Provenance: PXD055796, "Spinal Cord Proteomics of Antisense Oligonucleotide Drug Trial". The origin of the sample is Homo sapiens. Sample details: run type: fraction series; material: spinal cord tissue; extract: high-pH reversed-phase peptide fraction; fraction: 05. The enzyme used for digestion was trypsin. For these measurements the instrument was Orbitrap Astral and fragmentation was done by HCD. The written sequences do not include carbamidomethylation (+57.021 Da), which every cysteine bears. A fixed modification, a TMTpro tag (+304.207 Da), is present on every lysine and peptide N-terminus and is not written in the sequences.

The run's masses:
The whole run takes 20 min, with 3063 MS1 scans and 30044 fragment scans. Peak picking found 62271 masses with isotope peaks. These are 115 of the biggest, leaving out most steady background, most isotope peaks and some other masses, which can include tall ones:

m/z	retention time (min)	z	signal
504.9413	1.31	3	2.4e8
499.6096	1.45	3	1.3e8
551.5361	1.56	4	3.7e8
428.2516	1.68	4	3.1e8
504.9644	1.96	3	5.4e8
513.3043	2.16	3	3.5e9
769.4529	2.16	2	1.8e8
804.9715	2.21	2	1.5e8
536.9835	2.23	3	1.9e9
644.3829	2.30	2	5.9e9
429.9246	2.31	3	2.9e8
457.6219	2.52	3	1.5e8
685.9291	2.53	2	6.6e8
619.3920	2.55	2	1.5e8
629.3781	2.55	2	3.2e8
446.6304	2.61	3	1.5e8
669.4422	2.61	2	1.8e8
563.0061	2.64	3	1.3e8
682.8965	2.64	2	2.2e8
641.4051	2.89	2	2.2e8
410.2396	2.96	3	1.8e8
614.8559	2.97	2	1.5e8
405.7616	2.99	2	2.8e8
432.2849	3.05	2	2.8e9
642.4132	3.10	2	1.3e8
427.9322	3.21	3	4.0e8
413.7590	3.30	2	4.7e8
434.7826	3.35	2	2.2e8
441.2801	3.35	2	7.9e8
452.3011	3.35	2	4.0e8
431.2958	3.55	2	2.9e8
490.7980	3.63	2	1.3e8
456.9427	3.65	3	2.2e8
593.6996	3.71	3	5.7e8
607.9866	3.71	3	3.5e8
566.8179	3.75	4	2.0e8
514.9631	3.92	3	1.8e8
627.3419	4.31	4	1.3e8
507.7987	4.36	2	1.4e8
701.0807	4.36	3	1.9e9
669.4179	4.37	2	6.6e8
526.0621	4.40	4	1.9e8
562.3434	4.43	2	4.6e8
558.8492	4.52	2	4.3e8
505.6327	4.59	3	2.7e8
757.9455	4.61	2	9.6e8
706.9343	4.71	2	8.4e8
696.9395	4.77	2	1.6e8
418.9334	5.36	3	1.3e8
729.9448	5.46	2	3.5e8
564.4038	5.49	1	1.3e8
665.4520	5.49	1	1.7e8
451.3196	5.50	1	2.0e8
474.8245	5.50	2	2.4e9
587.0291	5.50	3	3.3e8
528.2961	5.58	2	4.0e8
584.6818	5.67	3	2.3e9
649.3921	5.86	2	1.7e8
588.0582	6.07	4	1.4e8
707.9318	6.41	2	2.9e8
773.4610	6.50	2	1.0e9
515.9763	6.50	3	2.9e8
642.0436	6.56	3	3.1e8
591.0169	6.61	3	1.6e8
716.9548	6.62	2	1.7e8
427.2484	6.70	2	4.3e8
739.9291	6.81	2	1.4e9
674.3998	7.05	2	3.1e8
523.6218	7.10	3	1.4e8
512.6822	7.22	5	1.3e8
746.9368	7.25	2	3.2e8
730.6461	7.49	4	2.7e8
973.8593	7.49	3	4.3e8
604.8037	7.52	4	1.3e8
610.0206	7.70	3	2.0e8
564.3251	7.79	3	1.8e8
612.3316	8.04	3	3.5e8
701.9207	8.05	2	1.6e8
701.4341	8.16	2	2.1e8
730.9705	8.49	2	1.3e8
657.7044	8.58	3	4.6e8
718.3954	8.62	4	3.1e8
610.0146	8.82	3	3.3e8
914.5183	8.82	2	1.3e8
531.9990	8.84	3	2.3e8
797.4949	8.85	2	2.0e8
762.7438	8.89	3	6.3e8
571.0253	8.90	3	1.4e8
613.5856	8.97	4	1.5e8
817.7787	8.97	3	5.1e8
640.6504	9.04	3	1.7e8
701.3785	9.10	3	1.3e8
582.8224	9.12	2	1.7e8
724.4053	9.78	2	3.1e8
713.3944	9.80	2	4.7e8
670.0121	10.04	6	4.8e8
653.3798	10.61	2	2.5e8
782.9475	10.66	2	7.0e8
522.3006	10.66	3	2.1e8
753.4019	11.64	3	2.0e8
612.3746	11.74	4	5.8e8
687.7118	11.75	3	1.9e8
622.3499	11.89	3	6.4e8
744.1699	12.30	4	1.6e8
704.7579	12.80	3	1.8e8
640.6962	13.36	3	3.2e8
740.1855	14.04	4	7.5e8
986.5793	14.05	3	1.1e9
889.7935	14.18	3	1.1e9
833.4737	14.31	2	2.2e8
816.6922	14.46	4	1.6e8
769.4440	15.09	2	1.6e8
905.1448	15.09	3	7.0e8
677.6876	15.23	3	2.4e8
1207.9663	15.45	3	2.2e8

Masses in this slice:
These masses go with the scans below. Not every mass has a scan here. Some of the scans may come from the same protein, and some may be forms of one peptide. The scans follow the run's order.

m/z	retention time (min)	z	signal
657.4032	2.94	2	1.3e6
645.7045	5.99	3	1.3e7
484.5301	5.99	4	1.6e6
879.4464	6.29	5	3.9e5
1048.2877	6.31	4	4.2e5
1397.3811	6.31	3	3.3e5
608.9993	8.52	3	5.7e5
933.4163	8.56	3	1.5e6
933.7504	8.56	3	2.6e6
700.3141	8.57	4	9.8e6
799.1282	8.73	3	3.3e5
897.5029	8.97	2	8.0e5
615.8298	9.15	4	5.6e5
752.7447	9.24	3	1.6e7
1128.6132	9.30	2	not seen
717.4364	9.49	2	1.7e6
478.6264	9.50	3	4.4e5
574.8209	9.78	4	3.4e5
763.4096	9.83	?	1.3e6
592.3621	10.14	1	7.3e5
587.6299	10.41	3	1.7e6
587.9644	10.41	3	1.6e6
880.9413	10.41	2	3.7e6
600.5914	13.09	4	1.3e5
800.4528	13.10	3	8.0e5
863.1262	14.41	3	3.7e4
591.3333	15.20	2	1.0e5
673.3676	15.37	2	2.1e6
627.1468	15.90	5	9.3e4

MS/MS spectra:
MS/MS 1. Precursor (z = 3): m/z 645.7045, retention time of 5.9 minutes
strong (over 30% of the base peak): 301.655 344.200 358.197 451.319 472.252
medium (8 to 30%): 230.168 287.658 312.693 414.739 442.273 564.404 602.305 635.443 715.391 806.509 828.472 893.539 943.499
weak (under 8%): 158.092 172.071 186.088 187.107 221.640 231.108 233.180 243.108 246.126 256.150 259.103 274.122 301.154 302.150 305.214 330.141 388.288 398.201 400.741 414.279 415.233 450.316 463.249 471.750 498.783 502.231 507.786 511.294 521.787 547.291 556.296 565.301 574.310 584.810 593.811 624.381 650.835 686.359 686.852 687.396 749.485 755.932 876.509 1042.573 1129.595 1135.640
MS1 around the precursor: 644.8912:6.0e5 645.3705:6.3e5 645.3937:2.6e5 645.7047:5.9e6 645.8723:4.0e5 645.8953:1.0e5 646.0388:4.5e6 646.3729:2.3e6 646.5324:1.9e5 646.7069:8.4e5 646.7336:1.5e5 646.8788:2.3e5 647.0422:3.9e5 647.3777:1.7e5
Top candidate: HCILDVSGNAIK (confidence 0.99)
Fragment matches: b5++ = 472.25 | b2++ = 301.66 | y1 = 451.32 | b3++ = 358.20 | y2 = 564.40 | b1 = 442.27 | b5 = 943.50 | b2 = 602.31 | b3 = 715.39 | y3 = 635.44 | b4++ = 414.74 | y5 = 806.51 | y6 = 893.54 | b4 = 828.47 | b6++ = 521.79 | a1 = 414.28 | intact tag = 305.21 | internal SGNA = 330.14 | y4 = 749.49 | b7-H2O++ = 556.30 | internal SGN = 259.10 | b10++ = 686.36 | internal CI-CO = 246.13 | b7++ = 565.30 | b6 = 1042.57 | b1++ = 221.64 | b9++ = 650.84 | b7 = 1129.60 | internal VS = 187.11 | a3 = 687.40 | internal GNA = 243.11 | y6-NH3 = 876.51 | internal CI = 274.12 | internal GN = 172.07 | b8-H2O++ = 584.81 | a2 = 574.31 | internal CILD = 502.23 | b5-H2O++ = 463.25 | internal NA-CO = 158.09 | internal NA = 186.09 | b8++ = 593.81

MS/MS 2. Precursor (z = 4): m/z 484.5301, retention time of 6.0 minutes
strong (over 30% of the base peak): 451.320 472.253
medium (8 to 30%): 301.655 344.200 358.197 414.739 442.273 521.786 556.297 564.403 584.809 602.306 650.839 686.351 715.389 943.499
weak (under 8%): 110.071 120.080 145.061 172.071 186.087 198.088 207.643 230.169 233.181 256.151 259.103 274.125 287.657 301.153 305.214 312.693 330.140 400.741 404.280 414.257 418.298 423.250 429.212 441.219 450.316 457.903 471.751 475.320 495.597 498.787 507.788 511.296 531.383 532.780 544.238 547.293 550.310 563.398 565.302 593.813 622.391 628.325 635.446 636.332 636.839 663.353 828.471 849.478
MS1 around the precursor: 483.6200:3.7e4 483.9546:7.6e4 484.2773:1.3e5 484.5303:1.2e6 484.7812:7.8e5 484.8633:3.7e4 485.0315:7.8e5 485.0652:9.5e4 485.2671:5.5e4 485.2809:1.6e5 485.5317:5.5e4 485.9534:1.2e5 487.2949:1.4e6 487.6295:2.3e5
The same neutral mass as scan 1, in a different charge state and at about the same time. Recurring here: that scan's b6++, b7++, b8++, b9++, b10++, y1, y2 and y3.
Top candidate: HCILDVSGNAIK (confidence 0.99)
Fragment matches: y1 = 451.32 | b5++ = 472.25 | y2 = 564.40 | b3++ = 358.20 | b10++ = 686.35 | b2++ = 301.66 | b7-H2O++ = 556.30 | b6++ = 521.79 | b8-H2O++ = 584.81 | b1 = 442.27 | b4++ = 414.74 | b3 = 715.39 | b5 = 943.50 | b2 = 602.31 | b9++ = 650.84 | intact tag = 305.21 | b8++ = 593.81 | internal GN = 172.07 | internal SGN = 259.10 | b7++ = 565.30 | b4 = 828.47 | imm. H = 110.07 | internal SGNA = 330.14 | internal SG = 145.06 | y3 = 635.45 | internal NA = 186.09

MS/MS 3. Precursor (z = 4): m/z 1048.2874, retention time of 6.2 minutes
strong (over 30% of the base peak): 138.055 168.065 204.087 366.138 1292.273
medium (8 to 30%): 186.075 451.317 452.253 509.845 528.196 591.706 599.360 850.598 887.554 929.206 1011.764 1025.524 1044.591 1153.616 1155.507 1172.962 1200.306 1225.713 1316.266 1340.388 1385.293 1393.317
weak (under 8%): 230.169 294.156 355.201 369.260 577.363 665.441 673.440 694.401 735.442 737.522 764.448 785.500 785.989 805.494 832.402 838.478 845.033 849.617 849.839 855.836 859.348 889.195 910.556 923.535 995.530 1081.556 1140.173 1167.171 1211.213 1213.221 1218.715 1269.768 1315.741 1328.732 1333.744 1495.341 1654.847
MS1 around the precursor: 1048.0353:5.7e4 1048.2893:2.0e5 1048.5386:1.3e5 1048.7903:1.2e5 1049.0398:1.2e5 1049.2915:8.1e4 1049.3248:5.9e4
Top candidate: no confident match

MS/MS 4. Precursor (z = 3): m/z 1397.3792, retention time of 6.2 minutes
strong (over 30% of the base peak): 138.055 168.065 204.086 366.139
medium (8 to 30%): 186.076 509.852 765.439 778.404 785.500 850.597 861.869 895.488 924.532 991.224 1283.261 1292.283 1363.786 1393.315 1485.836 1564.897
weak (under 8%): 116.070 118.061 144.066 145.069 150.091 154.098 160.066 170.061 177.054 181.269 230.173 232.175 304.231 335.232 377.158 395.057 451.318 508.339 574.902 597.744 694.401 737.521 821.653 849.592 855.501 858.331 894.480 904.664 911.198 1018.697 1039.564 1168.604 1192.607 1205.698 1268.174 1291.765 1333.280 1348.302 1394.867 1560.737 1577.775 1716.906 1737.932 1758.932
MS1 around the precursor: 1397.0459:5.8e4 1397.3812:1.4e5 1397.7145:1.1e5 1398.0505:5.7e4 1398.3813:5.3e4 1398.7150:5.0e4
Top candidate: KIPAINQTITEANEK with an N-glycan of about 1607 Da, composition not settled, taking the precursor as the M+1 isotope peak (confidence 0.90)
Fragment matches: HexNAc = 204.09 | HexNAc fragment = 138.06 | HexNAc-2H2O = 168.07 | HexHexNAc = 366.14 | Y1++ = 1393.32 | HexNAc-H2O = 186.08 | b9-H2O++ = 785.50 | b2 = 850.60 | b4++ = 509.85 | y4 = 765.44 | y5 = 894.48 | y3 = 694.40 | Y0++ = 1291.77 | y1 = 451.32 | Y5++ = 1737.93 | HexNAc fragment = 144.07

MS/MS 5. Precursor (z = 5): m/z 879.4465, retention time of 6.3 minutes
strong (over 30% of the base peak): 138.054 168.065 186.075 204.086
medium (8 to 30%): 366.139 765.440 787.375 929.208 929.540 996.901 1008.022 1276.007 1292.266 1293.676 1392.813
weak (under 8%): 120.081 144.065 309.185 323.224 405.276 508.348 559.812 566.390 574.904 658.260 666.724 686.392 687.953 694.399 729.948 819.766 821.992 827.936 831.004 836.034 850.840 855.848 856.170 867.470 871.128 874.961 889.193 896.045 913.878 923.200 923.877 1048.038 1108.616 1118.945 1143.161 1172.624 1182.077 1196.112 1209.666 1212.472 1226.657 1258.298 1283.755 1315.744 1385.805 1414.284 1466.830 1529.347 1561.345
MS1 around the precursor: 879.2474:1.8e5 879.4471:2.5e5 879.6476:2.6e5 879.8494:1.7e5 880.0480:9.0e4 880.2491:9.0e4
Top candidate: KIPAIN(HexNAc5Hex4Fuc1)QTITEANEK via the M+1 peak (confidence 0.90)
Fragment matches: HexNAc = 204.09 | HexNAc fragment = 138.05 | HexNAc-2H2O = 168.07 | HexNAc-H2O = 186.08 | HexHexNAc = 366.14 | Y1+++ isotope = 929.54 | y4 = 765.44 | Y1+++ = 929.21 | Y2+++ = 996.90 | HexNAc fragment = 144.07 | y8 = 1209.67 | b5++ = 566.39 | y3 = 694.40 | y7 = 1108.62

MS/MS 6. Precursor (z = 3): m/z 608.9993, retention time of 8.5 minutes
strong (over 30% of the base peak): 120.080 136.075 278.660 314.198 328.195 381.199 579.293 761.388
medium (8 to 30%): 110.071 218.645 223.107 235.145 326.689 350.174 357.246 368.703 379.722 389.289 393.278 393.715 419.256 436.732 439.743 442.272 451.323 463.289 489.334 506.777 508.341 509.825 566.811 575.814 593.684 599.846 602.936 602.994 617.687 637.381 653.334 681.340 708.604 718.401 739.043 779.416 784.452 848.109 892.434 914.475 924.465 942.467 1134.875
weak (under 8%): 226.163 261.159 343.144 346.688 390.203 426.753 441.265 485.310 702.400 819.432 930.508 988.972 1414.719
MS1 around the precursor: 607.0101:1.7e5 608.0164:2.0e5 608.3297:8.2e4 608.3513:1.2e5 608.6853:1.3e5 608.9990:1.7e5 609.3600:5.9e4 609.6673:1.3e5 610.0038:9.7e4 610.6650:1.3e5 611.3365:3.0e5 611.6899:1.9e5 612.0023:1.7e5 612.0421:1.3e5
Top candidate: NCISYVFEGK (confidence 0.99)
Fragment matches: imm. Y = 136.08 | imm. F = 120.08 | b4-H2O = 761.39 | b2 = 579.29 | y2 = 508.34 | b4 = 779.42 | y3 = 637.38 | y5++ = 442.27 | y4 = 784.45 | b1 = 419.26 | b5 = 942.47 | b5-H2O = 924.47 | y1 = 451.32 | p-H2O+++ = 602.99 | a5 = 914.48 | internal SYV = 350.17 | y1++ = 226.16

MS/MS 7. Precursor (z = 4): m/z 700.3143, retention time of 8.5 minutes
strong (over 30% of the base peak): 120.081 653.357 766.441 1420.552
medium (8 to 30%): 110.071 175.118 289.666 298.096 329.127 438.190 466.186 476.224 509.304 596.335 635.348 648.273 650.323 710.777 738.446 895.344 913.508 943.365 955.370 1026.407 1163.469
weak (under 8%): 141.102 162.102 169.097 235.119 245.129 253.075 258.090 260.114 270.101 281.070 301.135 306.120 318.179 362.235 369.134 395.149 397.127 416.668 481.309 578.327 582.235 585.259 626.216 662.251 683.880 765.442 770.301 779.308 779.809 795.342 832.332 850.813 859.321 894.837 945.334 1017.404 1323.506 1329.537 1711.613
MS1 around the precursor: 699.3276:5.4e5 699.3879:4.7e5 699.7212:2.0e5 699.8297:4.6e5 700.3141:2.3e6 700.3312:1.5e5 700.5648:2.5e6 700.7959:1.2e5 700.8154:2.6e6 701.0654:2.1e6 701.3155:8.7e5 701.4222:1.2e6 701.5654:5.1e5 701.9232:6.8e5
Top candidate: GFSGIFPACHPCHACFGDWDR (confidence 0.99)
Fragment matches: imm. F = 120.08 | b4 = 653.36 | b5 = 766.44 | y11 = 1420.55 | y1 = 175.12 | y3 = 476.22 | imm. H = 110.07 | a5 = 738.45 | y15++ = 943.37 | y11++ = 710.78 | internal PACH = 466.19 | y7 = 955.37 | internal PAC = 329.13 | y8 = 1026.41 | y9 = 1163.47 | b3 = 596.34 | b4-H2O = 635.35 | b6 = 913.51 | internal CH = 298.10 | y14++ isotope = 895.34 | y5 = 648.27 | b2 = 509.30 | internal CH-CO = 270.10 | b1 = 362.24 | internal PA = 169.10 | y12-H2O++ = 770.30 | y6 = 795.34 | y13++ = 859.32 | internal PA-CO = 141.10 | internal ACH = 369.13 | y12++ isotope = 779.81 | y14++ = 894.84 | y10++ = 662.25 | y12++ = 779.31 | y9++ = 582.24 | internal GIF = 318.18 | y10 = 1323.51 | internal PC = 258.09 | internal CHP = 395.15 | b3-H2O = 578.33 | internal HP = 235.12 | internal FP = 245.13 | internal PCHAC = 626.22 | a2 = 481.31 | y13-NH3++ = 850.81

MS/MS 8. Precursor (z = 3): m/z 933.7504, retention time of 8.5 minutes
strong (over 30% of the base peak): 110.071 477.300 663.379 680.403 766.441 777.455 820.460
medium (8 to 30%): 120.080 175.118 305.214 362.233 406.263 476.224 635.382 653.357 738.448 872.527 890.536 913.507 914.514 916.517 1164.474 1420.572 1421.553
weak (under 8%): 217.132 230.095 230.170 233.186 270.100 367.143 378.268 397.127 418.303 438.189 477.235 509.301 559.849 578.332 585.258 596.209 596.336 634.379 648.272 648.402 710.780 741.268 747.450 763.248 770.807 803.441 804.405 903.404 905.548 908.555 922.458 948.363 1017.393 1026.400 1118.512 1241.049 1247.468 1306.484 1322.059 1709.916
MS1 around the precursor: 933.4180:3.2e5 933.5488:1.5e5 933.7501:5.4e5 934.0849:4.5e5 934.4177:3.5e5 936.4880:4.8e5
Top candidate: GFSGIFPACHPCHACFGDWDR via the M+1 peak (confidence 0.99)
Fragment matches: imm. H = 110.07 | b5 = 766.44 | y3 = 476.22 | y1 = 175.12 | a5 = 738.45 | imm. F = 120.08 | b4 = 653.36 | b6 isotope = 914.51 | b6 = 913.51 | b1 = 362.23 | intact tag = 305.21 | y8 = 1026.40 | b3 = 596.34 | y5 = 648.27 | b2 = 509.30 | y11++ = 710.78

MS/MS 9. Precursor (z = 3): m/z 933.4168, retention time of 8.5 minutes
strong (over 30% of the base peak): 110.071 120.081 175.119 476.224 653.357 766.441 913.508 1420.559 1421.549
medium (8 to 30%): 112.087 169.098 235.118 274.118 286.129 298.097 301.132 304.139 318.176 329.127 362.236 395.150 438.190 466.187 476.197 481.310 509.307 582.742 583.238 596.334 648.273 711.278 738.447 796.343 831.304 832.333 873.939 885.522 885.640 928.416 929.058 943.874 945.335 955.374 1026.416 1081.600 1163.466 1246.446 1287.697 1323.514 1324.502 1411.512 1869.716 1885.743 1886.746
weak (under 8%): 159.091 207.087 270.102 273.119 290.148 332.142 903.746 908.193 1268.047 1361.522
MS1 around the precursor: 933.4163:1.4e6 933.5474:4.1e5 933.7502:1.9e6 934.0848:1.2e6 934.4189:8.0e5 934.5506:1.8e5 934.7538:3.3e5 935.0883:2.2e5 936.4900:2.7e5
The same neutral mass as scan 7, at another charge and at about the same time. Recurring here: that scan's y1, y3, y5, y7, y8, y9, y10 and y11.
Top candidate: GFSGIFPACHPCHACFGDWDR (confidence 0.99)
Fragment matches: imm. H = 110.07 | y1 = 175.12 | y3 = 476.22 | b6 = 913.51 | b5 = 766.44 | b4 = 653.36 | imm. F = 120.08 | y11 = 1420.56 | internal PAC = 329.13 | a5 = 738.45 | y7 = 955.37 | y8 = 1026.42 | b8 = 1081.60 | y9 = 1163.47 | b3 = 596.33 | b1 = 362.24 | internal PACH = 466.19 | internal CHP = 395.15 | b2 = 509.31 | internal PA = 169.10 | internal HP = 235.12 | imm. R-NH3 = 112.09 | a2 = 481.31 | internal FPAC = 476.20 | internal CH = 298.10 | y5 = 648.27 | y15 = 1885.74 | y10 = 1323.51 | internal CH-CO = 270.10 | imm. W = 159.09 | y2 = 290.15 | y2-NH3 = 273.12

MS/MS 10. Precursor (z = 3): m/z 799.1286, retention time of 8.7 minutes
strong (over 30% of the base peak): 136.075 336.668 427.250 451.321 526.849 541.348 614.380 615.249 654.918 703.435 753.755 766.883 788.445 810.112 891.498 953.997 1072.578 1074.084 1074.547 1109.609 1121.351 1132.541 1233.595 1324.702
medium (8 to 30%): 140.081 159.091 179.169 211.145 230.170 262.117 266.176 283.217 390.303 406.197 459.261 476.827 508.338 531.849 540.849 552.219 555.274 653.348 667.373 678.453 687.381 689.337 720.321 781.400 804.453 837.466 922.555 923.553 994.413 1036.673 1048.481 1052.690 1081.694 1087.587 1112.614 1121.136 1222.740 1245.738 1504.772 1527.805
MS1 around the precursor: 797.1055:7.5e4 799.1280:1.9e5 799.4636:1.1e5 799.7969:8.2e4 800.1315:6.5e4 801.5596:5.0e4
Top candidate: IKTEPLDFNDYK (confidence 0.90)
Fragment matches: y2 = 614.38 | y1 = 451.32 | b7++ = 703.44 | b10++ = 891.50 | imm. Y = 136.08 | b4++ = 540.85 | b4-H2O++ = 531.85 | a1 = 390.30

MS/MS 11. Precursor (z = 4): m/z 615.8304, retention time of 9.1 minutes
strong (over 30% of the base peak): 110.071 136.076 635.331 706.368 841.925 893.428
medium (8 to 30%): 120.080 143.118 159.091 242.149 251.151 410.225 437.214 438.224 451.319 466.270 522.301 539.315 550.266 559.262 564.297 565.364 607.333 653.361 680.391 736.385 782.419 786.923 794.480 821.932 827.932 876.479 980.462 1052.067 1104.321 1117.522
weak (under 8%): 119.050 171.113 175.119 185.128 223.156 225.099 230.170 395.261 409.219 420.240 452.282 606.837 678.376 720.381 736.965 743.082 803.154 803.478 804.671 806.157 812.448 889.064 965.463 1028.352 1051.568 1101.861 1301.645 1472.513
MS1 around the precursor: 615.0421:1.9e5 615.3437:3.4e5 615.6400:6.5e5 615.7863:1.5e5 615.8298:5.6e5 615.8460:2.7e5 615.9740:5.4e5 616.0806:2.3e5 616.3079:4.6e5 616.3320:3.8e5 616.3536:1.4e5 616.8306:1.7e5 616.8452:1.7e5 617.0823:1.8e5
Top candidate: DSGAALGLGIALHSPCYAQVR (confidence 0.99)
Fragment matches: imm. Y = 136.08 | b5 = 706.37 | b4 = 635.33 | imm. H = 110.07 | y7 = 893.43 | y8 = 980.46 | y9 = 1117.52 | b7 = 876.48 | internal LH = 251.15 | a4 = 607.33 | b3 = 564.30 | y9++ = 559.26 | internal ALG = 242.15 | y9-H2O++ = 550.27 | internal LG-CO = 143.12 | y13++ = 736.39 | internal LH-CO = 223.16 | internal LG = 171.11 | y1 = 175.12 | internal HS = 225.10 | internal AL = 185.13 | internal ALHS = 409.22 | b1 = 420.24 | a5 = 678.38 | y11 = 1301.65

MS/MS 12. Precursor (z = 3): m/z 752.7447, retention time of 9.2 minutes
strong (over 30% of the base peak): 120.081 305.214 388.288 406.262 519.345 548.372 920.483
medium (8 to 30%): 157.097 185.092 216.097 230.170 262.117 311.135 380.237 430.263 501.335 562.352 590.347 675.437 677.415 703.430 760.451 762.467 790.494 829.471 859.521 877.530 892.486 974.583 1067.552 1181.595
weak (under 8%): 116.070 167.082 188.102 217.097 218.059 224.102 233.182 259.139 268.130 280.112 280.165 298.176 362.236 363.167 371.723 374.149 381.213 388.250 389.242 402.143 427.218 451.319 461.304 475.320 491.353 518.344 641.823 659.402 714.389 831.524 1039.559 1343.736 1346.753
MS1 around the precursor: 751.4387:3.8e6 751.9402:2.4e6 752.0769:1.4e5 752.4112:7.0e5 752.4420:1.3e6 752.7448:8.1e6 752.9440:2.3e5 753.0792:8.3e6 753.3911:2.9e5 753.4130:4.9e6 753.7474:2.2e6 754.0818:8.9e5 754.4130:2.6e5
Top candidate: TLPSGCFNTPSIEKP (confidence 0.99)
Fragment matches: b2 = 519.35 | imm. F = 120.08 | b1 = 406.26 | b6 = 920.48 | y2 = 548.37 | intact tag = 305.21 | y6 = 974.58 | b5 = 760.45 | y5-H2O = 859.52 | internal EK = 562.35 | y3 = 677.42 | internal NT = 216.10 | b4 = 703.43 | internal PS = 185.09 | b7 = 1067.55 | a6 = 892.49 | y5-H2O++ = 430.26 | y4 = 790.49 | b8 = 1181.60 | b2-H2O = 501.34 | y5 = 877.53 | internal PS-CO = 157.10 | internal SIEK = 762.47 | a4 = 675.44 | internal FN = 262.12 | y3-H2O = 659.40 | a2 = 491.35 | internal PS-H2O = 167.08 | internal LPS = 298.18 | internal GC = 218.06 | a7 = 1039.56 | y1 = 116.07 | internal PSGC = 402.14 | internal LPS-H2O = 280.17 | internal FNT = 363.17 | internal PSIE = 427.22 | internal NT-CO = 188.10

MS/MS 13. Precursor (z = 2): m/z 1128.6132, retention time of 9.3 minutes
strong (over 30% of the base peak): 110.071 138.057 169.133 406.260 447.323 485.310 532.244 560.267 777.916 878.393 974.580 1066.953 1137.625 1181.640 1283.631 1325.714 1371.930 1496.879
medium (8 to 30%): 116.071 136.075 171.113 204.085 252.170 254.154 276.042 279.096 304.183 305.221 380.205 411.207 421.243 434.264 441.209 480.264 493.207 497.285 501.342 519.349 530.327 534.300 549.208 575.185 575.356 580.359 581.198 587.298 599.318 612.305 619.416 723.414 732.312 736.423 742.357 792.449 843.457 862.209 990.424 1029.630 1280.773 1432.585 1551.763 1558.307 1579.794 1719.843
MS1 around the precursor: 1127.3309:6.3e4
The same neutral mass as scan 12, at another charge and at about the same time. The peaks in common include that scan's b1, b2, y1 and y6.
Top candidate: TLPSGCFNTPSIEKP (confidence 0.90)
Fragment matches: b1 = 406.26 | y6 = 974.58 | b2 = 519.35 | b12 = 1579.79 | y1 = 116.07 | y13-H2O = 1719.84 | b2-H2O = 501.34

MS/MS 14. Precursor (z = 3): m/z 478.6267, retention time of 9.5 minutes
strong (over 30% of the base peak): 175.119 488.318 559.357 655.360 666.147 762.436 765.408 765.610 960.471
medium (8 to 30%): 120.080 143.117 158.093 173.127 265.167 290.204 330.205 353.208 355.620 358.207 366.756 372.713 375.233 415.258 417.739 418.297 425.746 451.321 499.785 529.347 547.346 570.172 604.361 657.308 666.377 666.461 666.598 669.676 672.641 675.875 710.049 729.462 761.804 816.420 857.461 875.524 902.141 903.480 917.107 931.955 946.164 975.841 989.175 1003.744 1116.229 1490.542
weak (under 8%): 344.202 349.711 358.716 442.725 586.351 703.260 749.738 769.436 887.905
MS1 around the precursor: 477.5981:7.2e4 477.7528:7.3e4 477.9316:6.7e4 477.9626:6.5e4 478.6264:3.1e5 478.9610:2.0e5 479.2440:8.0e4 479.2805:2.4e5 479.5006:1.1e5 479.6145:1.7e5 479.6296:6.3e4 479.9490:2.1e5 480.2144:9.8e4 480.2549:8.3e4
Top candidate: LEGTGLALSLR (confidence 0.99)
Fragment matches: b5 = 762.44 | y5 = 559.36 | y4 = 488.32 | y1 = 175.12 | y3-NH3 = 358.21 | b1 = 418.30 | b6 = 875.52 | y7 = 729.46 | y3 = 375.23 | y10-H2O++ = 499.79 | b2 = 547.35 | b3 = 604.36 | y1-NH3 = 158.09 | b3-H2O = 586.35

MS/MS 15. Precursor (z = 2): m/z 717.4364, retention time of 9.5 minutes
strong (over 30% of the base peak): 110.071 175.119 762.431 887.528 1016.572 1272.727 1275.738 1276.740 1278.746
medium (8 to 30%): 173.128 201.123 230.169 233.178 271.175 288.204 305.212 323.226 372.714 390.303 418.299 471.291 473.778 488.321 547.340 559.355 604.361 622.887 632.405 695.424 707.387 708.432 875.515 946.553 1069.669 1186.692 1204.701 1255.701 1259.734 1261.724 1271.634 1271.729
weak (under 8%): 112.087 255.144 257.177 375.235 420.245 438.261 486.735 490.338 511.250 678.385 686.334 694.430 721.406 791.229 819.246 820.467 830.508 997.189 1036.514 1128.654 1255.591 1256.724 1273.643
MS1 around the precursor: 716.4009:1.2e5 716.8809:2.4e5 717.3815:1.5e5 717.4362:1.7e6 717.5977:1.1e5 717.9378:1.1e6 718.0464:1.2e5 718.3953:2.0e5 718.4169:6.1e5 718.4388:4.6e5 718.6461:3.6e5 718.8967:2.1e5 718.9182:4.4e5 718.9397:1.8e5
The same neutral mass as scan 14, at another charge and at about the same time. Recurring here: that scan's b2, b3, b5, b6, y1, y3, y4 and y5.
Top candidate: LEGTGLALSLR (confidence 0.99)
Fragment matches: y9 = 887.53 | y1 = 175.12 | b5 = 762.43 | y10 = 1016.57 | b7 = 946.55 | b1 = 418.30 | intact tag = 305.21 | y2-NH3 = 271.18 | b6 = 875.52 | a1 = 390.30 | b2 = 547.34 | y2 = 288.20 | y4 = 488.32 | p-H2O++ = 708.43 | b3 = 604.36 | y4-NH3 = 471.29 | y5 = 559.36 | y8 = 830.51 | b9-H2O = 1128.65 | y3 = 375.24 | imm. R-NH3 = 112.09

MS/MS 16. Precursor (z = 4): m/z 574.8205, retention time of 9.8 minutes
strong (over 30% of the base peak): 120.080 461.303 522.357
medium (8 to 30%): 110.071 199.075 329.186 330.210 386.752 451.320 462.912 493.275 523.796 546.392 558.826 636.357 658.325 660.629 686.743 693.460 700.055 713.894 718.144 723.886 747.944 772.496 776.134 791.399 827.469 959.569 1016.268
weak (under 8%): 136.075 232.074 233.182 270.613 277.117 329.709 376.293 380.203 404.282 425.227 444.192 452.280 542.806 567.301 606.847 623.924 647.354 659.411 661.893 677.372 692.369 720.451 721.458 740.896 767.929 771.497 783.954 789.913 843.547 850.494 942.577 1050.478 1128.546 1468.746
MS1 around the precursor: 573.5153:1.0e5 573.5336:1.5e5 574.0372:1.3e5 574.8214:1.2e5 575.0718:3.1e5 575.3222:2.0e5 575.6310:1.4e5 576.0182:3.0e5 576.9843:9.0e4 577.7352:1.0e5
Top candidate: VGLFEDTNLCAIHAK (confidence 0.99)
Fragment matches: imm. F = 120.08 | b2 = 461.30 | y2 = 522.36 | y1 = 451.32 | a3 = 546.39 | imm. H = 110.07 | y4 = 772.50 | y3++ = 330.21 | y10++ = 723.89 | y4++ = 386.75 | a4 = 693.46 | y7++ = 558.83 | a1 = 376.29 | b1 = 404.28 | y3 = 659.41 | internal FE = 277.12 | internal CA = 232.07 | b5 = 850.49 | b4 = 721.46

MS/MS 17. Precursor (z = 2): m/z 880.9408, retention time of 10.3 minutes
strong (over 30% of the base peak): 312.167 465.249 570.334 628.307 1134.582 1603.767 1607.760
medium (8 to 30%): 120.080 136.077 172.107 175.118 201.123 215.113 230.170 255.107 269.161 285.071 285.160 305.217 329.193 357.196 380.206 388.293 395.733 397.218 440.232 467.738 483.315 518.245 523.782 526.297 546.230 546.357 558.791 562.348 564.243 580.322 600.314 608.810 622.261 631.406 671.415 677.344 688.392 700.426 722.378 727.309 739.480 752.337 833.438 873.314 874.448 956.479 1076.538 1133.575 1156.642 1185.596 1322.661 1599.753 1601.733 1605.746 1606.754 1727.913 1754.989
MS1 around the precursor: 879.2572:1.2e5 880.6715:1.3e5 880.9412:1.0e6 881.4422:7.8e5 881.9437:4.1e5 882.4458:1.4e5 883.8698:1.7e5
Top candidate: CYPGFFDLQPGR (confidence 0.99)
Fragment matches: y5 = 570.33 | b1 = 465.25 | y3-NH3 = 312.17 | b2 = 628.31 | y3 = 329.19 | y1 = 175.12 | a2 = 600.31 | internal PGFFD = 564.24 | imm. F = 120.08 | y10 = 1133.58 | imm. Y = 136.08 | y2-NH3 = 215.11

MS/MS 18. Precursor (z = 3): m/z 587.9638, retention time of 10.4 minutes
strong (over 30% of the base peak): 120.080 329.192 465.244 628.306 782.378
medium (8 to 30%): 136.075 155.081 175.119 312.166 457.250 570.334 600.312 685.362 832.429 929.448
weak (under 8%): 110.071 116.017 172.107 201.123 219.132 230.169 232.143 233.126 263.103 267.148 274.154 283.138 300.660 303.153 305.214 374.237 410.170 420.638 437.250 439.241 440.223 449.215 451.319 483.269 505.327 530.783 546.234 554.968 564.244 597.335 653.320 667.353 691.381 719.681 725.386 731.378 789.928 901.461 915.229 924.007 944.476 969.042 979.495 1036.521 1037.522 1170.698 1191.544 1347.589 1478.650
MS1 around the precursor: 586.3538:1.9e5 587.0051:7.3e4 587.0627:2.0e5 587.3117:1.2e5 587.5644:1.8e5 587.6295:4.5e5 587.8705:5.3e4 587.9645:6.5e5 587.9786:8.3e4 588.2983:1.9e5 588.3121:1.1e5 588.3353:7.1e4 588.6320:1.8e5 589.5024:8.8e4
Top candidate: CYPGFFDLQPGR via the M+1 peak (confidence 0.99)
Fragment matches: imm. F = 120.08 | b1 = 465.24 | y3 = 329.19 | b2 = 628.31 | b4 = 782.38 | imm. Y = 136.08 | y7 = 832.43 | y5 = 570.33 | y3-NH3 = 312.17 | y6 = 685.36 | internal PG = 155.08 | a2 = 600.31 | y4 = 457.25 | y1 = 175.12 | b5 = 929.45 | intact tag = 305.21 | internal FD = 263.10 | y9 isotope = 1037.52 | y9 = 1036.52 | internal PGFFD = 564.24 | internal FFD = 410.17 | b7 = 1191.54 | y4-H2O = 439.24 | y8 = 979.50 | a1 = 437.25 | y4-NH3 = 440.22 | internal PGFF = 449.22 | y6-H2O = 667.35 | internal QPG = 283.14

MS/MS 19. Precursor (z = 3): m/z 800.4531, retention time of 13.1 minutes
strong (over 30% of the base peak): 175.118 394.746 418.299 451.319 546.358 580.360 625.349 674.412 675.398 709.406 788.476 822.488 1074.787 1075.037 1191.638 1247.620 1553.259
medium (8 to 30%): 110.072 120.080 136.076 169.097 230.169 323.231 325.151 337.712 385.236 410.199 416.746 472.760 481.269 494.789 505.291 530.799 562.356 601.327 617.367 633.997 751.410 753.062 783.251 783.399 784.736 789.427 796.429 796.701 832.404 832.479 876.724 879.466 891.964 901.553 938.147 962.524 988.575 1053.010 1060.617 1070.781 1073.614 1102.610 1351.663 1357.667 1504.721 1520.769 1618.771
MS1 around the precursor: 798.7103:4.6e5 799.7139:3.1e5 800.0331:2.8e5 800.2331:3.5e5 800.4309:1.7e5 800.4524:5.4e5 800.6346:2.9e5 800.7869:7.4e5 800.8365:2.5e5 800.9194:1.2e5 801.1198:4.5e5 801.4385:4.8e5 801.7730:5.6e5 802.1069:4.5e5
Top candidate: IQQLNSNFSQLLEEK (confidence 0.99)
Fragment matches: y1 = 451.32 | b3 = 674.41 | b1 = 418.30 | b2 = 546.36 | y4 = 822.49 | y3 = 709.41 | y2 = 580.36 | imm. F = 120.08 | b7 = 1102.61 | y2-H2O = 562.36 | b5 = 901.55 | b6 = 988.58

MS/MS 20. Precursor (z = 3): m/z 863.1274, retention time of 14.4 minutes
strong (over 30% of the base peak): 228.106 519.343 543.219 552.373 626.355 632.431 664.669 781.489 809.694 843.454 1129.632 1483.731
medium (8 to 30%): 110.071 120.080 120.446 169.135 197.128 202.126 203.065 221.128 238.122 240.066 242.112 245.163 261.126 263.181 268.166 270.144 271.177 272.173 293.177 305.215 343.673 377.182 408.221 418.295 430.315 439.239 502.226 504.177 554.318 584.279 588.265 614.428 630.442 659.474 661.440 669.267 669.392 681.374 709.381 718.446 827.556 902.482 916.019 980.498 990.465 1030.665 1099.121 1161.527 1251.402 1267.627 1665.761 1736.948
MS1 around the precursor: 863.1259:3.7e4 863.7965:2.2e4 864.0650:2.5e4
Top candidate: unassigned

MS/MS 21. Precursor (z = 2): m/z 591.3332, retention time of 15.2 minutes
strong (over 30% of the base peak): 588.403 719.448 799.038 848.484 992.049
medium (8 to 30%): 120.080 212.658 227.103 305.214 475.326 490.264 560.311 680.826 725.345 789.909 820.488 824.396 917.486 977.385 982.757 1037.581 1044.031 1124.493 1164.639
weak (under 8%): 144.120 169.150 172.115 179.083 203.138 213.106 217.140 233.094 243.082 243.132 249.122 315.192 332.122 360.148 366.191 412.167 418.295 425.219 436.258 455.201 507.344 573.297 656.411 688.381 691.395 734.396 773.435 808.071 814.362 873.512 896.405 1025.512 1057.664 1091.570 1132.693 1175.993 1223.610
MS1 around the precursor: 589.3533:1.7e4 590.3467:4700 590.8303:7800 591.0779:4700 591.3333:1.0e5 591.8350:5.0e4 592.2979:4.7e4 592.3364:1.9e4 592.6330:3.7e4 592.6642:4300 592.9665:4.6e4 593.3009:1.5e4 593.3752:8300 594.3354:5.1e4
Top candidate: LGLMEMIA (confidence 0.98)
Fragment matches: b5 = 848.48 | b3 = 588.40 | b4 = 719.45 | a5 = 820.49 | b2 = 475.33 | intact tag = 305.21 | b1 = 418.30 | y2 = 203.14

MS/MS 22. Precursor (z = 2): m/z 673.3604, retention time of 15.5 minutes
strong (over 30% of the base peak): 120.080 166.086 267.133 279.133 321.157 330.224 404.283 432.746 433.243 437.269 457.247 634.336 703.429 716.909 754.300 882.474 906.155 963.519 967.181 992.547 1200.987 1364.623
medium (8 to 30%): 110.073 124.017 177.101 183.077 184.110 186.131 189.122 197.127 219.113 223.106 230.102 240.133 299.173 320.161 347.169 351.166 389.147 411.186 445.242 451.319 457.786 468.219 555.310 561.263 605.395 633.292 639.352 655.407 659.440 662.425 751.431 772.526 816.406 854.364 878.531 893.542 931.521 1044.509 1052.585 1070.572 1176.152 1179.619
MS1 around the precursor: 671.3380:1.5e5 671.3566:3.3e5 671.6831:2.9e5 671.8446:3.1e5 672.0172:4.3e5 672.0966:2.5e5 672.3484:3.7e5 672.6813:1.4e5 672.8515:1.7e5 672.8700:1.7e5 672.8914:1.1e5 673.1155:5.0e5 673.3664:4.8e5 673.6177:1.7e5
Top candidate: VLEGMAFAGF (confidence 0.98)
Fragment matches: b4 = 703.43 | y1 = 166.09 | b1 = 404.28 | imm. F = 120.08 | y2 = 223.11 | b7 = 1052.59

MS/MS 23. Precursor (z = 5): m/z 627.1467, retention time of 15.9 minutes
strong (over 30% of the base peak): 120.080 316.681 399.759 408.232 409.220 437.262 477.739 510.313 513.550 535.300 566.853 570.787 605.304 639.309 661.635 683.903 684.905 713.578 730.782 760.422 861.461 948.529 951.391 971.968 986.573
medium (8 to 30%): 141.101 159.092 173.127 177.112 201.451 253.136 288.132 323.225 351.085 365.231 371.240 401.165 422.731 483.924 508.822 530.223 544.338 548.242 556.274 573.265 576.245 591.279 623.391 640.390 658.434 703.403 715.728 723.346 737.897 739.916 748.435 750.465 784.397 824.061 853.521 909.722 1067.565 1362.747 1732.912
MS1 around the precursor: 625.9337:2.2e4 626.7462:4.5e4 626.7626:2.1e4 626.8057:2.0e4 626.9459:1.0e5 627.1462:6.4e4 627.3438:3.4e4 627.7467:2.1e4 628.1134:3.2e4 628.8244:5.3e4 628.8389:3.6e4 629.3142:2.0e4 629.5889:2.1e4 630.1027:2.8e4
Top candidate: TEPATGFIDGDLIESFLDISRPK via the M+2 peak (confidence 0.90)
Fragment matches: imm. F = 120.08 | b6 = 861.46 | b2 = 535.30 | y7++ = 566.85 | y9++ = 683.90 | y6++ = 510.31 | y10-NH3++ = 739.92 | y8++ = 640.39 | b4 = 703.40 | y10++ = 748.44 | y22++ = 1362.75 | internal IDGD = 401.17

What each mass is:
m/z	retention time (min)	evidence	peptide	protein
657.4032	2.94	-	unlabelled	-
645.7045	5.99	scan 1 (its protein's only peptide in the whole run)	HCILDVSGNAIK	DLG2 (or a close relative) (rests on one peptide)
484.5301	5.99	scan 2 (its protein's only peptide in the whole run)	HCILDVSGNAIK	DLG2 (or a close relative) (rests on one peptide)
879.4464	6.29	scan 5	KIPAIN(HexNAc5Hex4Fuc1)QTITEANEK via the M+1 peak	LAMC1
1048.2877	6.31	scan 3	unlabelled	-
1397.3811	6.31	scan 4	KIPAINQTITEANEK, glycosylated (about 1607 Da of glycan, composition uncertain), taking the precursor as the M+1 isotope peak	LAMC1
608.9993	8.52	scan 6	NCISYVFEGK	SBF1
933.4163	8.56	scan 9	GFSGIFPACHPCHACFGDWDR	LAMB2
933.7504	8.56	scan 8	GFSGIFPACHPCHACFGDWDR via the M+1 peak	LAMB2
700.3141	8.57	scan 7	GFSGIFPACHPCHACFGDWDR	LAMB2
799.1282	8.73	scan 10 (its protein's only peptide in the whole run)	IKTEPLDFNDYK	ZEB2 (rests on one peptide)
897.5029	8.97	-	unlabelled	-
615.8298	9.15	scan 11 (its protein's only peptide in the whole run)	DSGAALGLGIALHSPCYAQVR	G6PC3 (rests on one peptide)
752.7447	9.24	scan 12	TLPSGCFNTPSIEKP	LAMC1
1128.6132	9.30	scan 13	TLPSGCFNTPSIEKP	LAMC1
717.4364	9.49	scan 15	LEGTGLALSLR	LAMC3
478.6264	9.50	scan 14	LEGTGLALSLR	LAMC3
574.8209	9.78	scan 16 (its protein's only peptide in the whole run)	VGLFEDTNLCAIHAK	H3-3A (or a close relative) (rests on one peptide)
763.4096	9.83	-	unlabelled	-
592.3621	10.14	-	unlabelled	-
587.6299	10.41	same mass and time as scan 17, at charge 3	CYPGFFDLQPGR	LAMC3
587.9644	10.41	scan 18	CYPGFFDLQPGR via the M+1 peak	LAMC3
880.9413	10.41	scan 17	CYPGFFDLQPGR	LAMC3
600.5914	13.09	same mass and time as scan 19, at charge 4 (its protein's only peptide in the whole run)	IQQLNSNFSQLLEEK	GOLGB1 (rests on one peptide)
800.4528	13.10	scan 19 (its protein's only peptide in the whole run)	IQQLNSNFSQLLEEK	GOLGB1 (rests on one peptide)
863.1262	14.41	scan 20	unlabelled	-
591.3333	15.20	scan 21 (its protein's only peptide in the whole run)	LGLMEMIA	GPD1 (or a close relative) (rests on one peptide)
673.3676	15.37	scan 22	VLEGMAFAGF	SBF1
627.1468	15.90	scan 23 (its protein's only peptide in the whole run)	TEPATGFIDGDLIESFLDISRPK via the M+2 peak	DDB1 (rests on one peptide)

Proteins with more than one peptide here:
- Scans 4, 5, 12 and 13: 2 peptides of Laminin subunit gamma-1 (LAMC1, P11047). These scans cover residues 1390-1404 and 1595-1609 of its 1609 residues.
- Scans 6 and 22: 2 peptides of Myotubularin-related protein 5 (SBF1, O95248). These scans cover residues 420-429 and 569-578 of its 1868 residues.
- Scans 14, 15, 17 and 18: 2 peptides of Laminin subunit gamma-3 (LAMC3, Q9Y6N6). These scans cover residues 577-587 and 901-912 of its 1575 residues.